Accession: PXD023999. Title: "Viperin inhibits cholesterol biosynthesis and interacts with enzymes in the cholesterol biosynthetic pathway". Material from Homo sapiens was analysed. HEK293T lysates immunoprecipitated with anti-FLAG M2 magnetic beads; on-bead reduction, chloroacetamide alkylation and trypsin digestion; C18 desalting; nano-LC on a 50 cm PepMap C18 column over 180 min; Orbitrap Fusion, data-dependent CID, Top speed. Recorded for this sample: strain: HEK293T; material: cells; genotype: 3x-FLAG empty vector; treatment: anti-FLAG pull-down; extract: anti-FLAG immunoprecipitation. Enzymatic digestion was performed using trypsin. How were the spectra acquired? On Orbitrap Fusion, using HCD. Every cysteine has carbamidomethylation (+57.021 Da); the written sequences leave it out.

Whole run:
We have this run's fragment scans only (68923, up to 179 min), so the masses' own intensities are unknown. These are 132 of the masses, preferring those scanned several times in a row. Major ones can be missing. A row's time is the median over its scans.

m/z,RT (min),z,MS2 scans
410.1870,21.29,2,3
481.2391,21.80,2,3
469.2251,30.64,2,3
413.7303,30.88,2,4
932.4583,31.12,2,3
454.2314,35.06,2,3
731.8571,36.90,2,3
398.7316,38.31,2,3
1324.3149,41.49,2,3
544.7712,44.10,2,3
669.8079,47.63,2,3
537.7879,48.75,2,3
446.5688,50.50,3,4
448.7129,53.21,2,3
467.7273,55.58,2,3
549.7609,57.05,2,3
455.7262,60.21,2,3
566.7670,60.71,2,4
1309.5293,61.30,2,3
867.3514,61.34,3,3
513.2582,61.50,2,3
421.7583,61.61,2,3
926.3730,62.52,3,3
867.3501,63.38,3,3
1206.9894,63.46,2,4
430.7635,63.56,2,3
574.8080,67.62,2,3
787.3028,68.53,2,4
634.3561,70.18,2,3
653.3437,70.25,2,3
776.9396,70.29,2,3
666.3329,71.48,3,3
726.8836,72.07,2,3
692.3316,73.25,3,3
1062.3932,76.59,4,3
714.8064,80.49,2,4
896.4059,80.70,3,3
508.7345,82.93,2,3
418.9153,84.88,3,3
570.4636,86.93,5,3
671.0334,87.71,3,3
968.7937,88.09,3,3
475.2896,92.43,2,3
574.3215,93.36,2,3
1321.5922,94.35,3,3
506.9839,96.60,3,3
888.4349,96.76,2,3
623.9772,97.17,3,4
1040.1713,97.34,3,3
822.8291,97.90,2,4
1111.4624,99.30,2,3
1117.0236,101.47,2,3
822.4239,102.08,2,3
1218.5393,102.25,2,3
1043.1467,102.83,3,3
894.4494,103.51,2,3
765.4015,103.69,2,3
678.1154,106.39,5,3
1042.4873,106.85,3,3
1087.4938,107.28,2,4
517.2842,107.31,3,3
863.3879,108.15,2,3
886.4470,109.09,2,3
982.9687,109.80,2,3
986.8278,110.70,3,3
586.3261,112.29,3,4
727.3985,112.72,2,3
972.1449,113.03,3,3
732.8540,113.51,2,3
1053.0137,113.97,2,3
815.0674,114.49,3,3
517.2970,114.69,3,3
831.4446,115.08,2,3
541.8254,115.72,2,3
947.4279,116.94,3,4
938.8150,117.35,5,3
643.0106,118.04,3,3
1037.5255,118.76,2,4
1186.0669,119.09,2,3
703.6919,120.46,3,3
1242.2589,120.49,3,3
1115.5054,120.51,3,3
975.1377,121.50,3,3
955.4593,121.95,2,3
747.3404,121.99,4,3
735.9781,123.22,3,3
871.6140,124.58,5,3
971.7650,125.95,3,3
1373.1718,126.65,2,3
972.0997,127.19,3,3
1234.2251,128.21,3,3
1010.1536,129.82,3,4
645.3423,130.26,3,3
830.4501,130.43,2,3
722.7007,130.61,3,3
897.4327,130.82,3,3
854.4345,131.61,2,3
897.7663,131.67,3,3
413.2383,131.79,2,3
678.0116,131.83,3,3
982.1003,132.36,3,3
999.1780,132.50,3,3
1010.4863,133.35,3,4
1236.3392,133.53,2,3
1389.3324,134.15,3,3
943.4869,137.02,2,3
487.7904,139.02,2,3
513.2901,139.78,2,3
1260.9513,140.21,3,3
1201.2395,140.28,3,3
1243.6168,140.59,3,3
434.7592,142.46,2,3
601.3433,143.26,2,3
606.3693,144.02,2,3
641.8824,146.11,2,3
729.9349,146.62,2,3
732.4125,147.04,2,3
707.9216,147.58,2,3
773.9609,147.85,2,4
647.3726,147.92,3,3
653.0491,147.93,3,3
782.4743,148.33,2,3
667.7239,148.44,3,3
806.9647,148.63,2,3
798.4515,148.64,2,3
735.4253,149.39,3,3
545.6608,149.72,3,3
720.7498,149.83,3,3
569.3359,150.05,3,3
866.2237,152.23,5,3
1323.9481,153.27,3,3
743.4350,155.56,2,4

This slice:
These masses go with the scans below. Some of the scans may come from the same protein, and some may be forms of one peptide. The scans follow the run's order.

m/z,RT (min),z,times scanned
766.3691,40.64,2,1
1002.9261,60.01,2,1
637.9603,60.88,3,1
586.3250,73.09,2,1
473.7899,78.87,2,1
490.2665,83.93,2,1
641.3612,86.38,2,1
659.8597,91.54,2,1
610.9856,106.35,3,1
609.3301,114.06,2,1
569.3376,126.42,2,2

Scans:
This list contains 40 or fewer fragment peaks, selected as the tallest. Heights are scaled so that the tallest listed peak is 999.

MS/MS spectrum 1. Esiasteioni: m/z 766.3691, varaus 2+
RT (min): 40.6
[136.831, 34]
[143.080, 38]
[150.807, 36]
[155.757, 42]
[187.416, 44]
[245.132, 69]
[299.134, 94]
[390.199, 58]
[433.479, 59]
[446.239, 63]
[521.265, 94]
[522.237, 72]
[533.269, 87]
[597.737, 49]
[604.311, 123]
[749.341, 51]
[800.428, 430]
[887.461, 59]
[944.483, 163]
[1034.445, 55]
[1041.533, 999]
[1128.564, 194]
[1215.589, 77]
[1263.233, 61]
Candidate: AASSSSPGSPVASSPSR - almost certain
Peak identities:
* 446.239 = y4
* 533.269 = y5
* 604.311 = y6
* 800.428 = y8
* 887.461 = y9
* 944.483 = y10
* 1041.533 = y11
* 521.265 = y11++
* 1128.564 = y12
* 1215.589 = y13
* 143.080 = b2
* 299.134 = b4-H2O

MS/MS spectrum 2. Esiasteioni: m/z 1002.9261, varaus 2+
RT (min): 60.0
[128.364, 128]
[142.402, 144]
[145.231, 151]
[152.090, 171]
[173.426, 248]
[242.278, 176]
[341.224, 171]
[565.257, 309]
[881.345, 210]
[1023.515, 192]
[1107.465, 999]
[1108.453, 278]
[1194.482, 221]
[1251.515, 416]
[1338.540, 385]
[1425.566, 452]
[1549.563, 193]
Candidate: LATMYSSGSPEGGSDSSESR - highly likely
Peak identities:
* 565.257 = y5
* 881.345 = y9
* 1107.465 = y11
* 1194.482 = y12
* 1251.515 = y13
* 1338.540 = y14
* 1425.566 = y15

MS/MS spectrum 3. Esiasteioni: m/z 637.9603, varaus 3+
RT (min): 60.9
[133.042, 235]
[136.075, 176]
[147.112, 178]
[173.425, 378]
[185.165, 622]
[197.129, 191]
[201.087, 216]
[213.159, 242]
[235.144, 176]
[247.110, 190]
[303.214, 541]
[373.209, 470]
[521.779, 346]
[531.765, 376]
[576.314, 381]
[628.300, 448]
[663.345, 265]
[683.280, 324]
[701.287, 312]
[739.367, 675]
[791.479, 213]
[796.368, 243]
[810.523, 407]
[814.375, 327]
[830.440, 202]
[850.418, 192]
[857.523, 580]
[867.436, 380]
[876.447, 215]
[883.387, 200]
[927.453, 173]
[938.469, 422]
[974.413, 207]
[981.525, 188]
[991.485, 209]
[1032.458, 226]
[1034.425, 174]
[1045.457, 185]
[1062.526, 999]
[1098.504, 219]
Candidate: HAEFESLCAQYSADKR - highly likely
Peak identities:
* 303.214 = y2
* 576.314 = y5
* 739.367 = y6
* 867.436 = y7
* 938.469 = y8
* 1098.504 = y9
* 701.287 = b6
* 814.375 = b7
* 974.413 = b8
* 1045.457 = b9
* 850.418 = y7-NH3
* 683.280 = b6-H2O
* 796.368 = b7-H2O
* 133.042 = C(cam) immonium
* 136.075 = Y immonium

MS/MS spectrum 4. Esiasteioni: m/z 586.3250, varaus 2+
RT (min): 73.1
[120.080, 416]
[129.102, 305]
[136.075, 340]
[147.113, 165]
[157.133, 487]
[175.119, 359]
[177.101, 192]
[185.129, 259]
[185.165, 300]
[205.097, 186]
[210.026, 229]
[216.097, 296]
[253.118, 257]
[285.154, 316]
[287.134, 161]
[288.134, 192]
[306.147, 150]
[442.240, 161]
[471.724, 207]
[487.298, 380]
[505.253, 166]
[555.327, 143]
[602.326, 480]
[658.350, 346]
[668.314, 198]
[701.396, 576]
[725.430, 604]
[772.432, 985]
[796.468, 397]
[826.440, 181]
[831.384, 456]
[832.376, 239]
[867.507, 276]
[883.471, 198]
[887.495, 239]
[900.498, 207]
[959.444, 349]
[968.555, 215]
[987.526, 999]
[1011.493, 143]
Candidate: AISQAVDQALR - almost certain
Peak identities:
* 175.119 = y1
* 487.298 = y4
* 602.326 = y5
* 701.396 = y6
* 772.432 = y7
* 900.498 = y8
* 987.526 = y9
* 185.129 = b2
* 883.471 = y8-NH3
* 442.240 = y8-NH3++
* 157.133 = a2
* 216.097 = int(SQ)
* 287.134 = int(SQA)
Likely also present: GFTAAGILSAHK, charge 2, m/z 586.83; its peaks: y1 147.113, b2 205.097, b3 306.147, y5 555.327, y7 725.430, y8 796.468, y9 867.507, y10 968.555

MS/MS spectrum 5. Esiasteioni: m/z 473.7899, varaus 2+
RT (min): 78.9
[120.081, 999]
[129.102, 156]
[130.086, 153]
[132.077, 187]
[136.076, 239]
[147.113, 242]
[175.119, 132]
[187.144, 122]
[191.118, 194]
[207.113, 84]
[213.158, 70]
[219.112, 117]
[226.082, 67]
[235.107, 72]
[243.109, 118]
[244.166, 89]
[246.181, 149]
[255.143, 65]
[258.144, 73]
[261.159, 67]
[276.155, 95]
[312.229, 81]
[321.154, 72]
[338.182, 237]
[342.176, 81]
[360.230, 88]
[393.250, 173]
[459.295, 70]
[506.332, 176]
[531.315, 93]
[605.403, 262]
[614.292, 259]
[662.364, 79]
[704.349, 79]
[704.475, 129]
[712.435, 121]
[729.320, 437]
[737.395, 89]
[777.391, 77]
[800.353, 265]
Candidate: NQVVIFVK - almost certain
Peak identities:
* 147.113 = y1
* 246.181 = y2
* 393.250 = y3
* 506.332 = y4
* 605.403 = y5
* 704.475 = y6
* 243.109 = b2
* 342.176 = b3
* 129.102 = y1-H2O
* 130.086 = y1-NH3
* 226.082 = b2-NH3
* 213.158 = int(VI)
* 261.159 = int(IF)
* 312.229 = int(VVI)
* 360.230 = int(VIF)
* 459.295 = int(VVIF)
* 120.081 = F immonium

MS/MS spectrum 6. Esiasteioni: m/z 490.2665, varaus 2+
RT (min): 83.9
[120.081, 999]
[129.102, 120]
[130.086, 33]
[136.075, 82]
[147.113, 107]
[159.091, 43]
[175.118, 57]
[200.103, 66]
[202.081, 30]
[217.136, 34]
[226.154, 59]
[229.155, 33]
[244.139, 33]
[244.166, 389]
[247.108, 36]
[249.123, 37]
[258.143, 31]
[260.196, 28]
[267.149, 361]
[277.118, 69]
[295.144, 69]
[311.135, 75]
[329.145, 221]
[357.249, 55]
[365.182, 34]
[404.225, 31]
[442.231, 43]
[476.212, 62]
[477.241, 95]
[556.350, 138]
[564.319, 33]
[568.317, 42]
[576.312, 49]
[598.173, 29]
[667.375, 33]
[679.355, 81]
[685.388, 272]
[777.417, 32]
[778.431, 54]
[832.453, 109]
Candidate: FFEAQIPK - almost certain
Peak identities:
* 147.113 = y1
* 244.166 = y2
* 357.249 = y3
* 556.350 = y5
* 685.388 = y6
* 832.453 = y7
* 295.144 = b2
* 129.102 = y1-H2O
* 130.086 = y1-NH3
* 226.154 = y2-H2O
* 667.375 = y6-H2O
* 267.149 = a2
* 200.103 = int(AQ)
* 249.123 = int(FE-CO)
* 277.118 = int(FE)
* 311.135 = int(EAQ-H2O)
* 329.145 = int(EAQ)
* 442.231 = int(EAQI)
* 476.212 = int(FEAQ)
* 120.081 = F immonium

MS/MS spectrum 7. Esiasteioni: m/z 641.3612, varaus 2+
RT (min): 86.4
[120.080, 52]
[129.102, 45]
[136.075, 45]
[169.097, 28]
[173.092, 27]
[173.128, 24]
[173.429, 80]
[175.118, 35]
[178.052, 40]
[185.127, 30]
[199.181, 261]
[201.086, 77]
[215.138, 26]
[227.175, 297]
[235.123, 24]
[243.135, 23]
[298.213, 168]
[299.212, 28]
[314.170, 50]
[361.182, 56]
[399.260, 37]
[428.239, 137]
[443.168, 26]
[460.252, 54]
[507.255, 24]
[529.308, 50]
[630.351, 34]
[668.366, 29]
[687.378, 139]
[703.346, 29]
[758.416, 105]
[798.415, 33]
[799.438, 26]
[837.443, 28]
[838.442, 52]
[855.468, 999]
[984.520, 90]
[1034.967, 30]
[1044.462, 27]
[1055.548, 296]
Candidate: LLAEPAGGLVGER - almost certain
Peak identities:
* 175.118 = y1
* 361.182 = y3
* 460.252 = y4
* 630.351 = y6
* 687.378 = y7
* 758.416 = y8
* 855.468 = y9
* 428.239 = y9++
* 984.520 = y10
* 1055.548 = y11
* 227.175 = b2
* 298.213 = b3
* 838.442 = y9-NH3
* 199.181 = a2
* 169.097 = int(PA)
* 173.092 = int(AE-CO)
* 185.127 = int(LA)
* 201.086 = int(AE)
* 314.170 = int(LAE)

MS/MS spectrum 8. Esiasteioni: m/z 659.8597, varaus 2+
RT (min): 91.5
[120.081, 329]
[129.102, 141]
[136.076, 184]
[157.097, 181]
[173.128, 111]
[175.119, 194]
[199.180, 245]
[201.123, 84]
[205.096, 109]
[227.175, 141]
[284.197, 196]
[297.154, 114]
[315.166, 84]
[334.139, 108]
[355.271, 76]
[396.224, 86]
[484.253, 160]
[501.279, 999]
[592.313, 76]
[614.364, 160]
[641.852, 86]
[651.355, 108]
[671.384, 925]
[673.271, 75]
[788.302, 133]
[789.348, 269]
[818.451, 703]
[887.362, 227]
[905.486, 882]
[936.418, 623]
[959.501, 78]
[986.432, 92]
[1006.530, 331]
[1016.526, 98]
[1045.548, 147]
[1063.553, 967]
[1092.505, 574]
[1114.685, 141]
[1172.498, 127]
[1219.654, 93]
Candidate: VGVGTSFGLPQTR - almost certain
Peak identities:
* 175.119 = y1
* 501.279 = y4
* 614.364 = y5
* 671.384 = y6
* 905.486 = y8
* 1006.530 = y9
* 1063.553 = y10
* 1219.654 = y12
* 157.097 = b2
* 818.451 = b9
* 484.253 = y4-NH3
* 1045.548 = y10-H2O
* 396.224 = b5-H2O
* 129.102 = a2
* 205.096 = int(FG)
* 315.166 = int(GVGT)
* 120.081 = F immonium
Likely also present: LLGVFEQNQDR, charge 2, m/z 659.84; its peaks: b2 227.175, b3 284.197, y6 789.348, y7 936.418, y9 1092.505

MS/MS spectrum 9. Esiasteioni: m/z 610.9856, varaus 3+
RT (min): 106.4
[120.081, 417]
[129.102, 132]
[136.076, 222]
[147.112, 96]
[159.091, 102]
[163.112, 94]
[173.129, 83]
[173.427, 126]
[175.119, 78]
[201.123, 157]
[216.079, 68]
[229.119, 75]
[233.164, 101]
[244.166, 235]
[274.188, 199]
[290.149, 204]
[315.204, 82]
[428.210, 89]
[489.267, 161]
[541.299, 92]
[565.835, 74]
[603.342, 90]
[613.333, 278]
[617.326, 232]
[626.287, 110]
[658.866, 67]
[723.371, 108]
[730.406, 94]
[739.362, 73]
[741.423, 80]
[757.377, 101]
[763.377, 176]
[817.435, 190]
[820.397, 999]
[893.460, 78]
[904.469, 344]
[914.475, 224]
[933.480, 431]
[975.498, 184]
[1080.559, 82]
Candidate: VEQALSEVASSLQSSAPK - almost certain
Peak identities:
* 147.112 = y1
* 244.166 = y2
* 315.204 = y3
* 489.267 = y5
* 617.326 = y6
* 730.406 = y7
* 817.435 = y8
* 904.469 = y9
* 975.498 = y10
* 229.119 = b2
* 428.210 = b4
* 541.299 = b5
* 757.377 = b7
* 129.102 = y1-H2O
* 739.362 = b7-H2O
* 201.123 = a2

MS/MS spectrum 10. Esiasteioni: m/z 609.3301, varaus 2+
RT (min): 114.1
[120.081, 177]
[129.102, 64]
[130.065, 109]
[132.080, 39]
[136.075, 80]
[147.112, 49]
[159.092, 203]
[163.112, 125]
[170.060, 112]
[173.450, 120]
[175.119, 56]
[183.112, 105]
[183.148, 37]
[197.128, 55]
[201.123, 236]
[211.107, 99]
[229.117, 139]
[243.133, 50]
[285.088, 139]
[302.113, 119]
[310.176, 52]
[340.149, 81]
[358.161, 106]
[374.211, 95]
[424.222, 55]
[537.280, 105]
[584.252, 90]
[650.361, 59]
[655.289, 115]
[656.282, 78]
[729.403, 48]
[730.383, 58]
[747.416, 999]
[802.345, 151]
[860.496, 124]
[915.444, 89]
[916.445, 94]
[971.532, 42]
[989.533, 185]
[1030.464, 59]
Candidate: EVELPLTNFR - almost certain
Peak identities:
* 175.119 = y1
* 537.280 = y4
* 650.361 = y5
* 747.416 = y6
* 374.211 = y6++
* 860.496 = y7
* 989.533 = y8
* 229.117 = b2
* 358.161 = b3
* 729.403 = y6-H2O
* 730.383 = y6-NH3
* 971.532 = y8-H2O
* 211.107 = b2-H2O
* 340.149 = b3-H2O
* 201.123 = a2
* 243.133 = int(EL)
* 120.081 = F immonium
Likely also present: WDLFACNYK, charge 2, m/z 608.78; its peaks: y1 147.112, b2 302.113, y2 310.176, y3 424.222, y4 584.252, y5 655.289, y7 915.444, y8 1030.464

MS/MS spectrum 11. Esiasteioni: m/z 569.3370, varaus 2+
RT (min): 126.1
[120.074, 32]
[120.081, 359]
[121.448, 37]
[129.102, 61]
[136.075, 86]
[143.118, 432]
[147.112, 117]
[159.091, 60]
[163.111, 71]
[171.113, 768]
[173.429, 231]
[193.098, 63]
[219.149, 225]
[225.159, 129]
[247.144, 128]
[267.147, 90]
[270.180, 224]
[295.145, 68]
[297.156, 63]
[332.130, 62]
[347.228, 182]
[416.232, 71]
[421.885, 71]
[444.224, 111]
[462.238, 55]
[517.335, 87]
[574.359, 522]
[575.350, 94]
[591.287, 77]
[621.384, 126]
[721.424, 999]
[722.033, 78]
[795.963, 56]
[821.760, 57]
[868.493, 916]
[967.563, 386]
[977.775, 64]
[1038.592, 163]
Candidate: VAVFFGGLSIK - almost certain
Peak identities:
* 147.112 = y1
* 347.228 = y3
* 517.335 = y5
* 574.359 = y6
* 721.424 = y7
* 868.493 = y8
* 967.563 = y9
* 1038.592 = y10
* 171.113 = b2
* 270.180 = b3
* 129.102 = y1-H2O
* 143.118 = a2
* 219.149 = int(VF-CO)
* 247.144 = int(VF)
* 267.147 = int(FF-CO)
* 295.145 = int(FF)
* 120.081 = F immonium

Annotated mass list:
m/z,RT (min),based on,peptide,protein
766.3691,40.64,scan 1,AASSSSPGSPVASSPSR,GBF1
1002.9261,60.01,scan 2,LATMYSSGSPEGGSDSSESR,HECTD1
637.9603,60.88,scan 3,HAEFESLCAQYSADKR,LRBA
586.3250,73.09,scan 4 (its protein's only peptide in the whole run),AISQAVDQALR,ALS2 (rests on one peptide)
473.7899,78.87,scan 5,NQVVIFVK,DDX39B
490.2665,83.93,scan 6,FFEAQIPK,RPAP2
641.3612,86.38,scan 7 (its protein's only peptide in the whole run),LLAEPAGGLVGER,ITPK1 (rests on one peptide)
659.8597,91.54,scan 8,VGVGTSFGLPQTR,LRBA
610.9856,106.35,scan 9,VEQALSEVASSLQSSAPK,TTC7B
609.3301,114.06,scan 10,EVELPLTNFR,HECTD1
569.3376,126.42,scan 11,VAVFFGGLSIK,DDX39B

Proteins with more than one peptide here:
- Scans 2 and 10: 2 peptides of E3 ubiquitin-protein ligase HECTD1 (HECTD1, Q9ULT8). These scans cover residues 702-721 and 1831-1840 of its 2610 residues.
- Scans 3 and 8: 2 peptides of Lipopolysaccharide-responsive and beige-like anchor protein (LRBA, P50851). These scans cover residues 1914-1929 and 2183-2195 of its 2863 residues.
- Scans 5 and 11: 2 peptides of Spliceosome RNA helicase DDX39B (DDX39B, Q13838). These scans cover residues 145-155 and 288-295 of its 428 residues.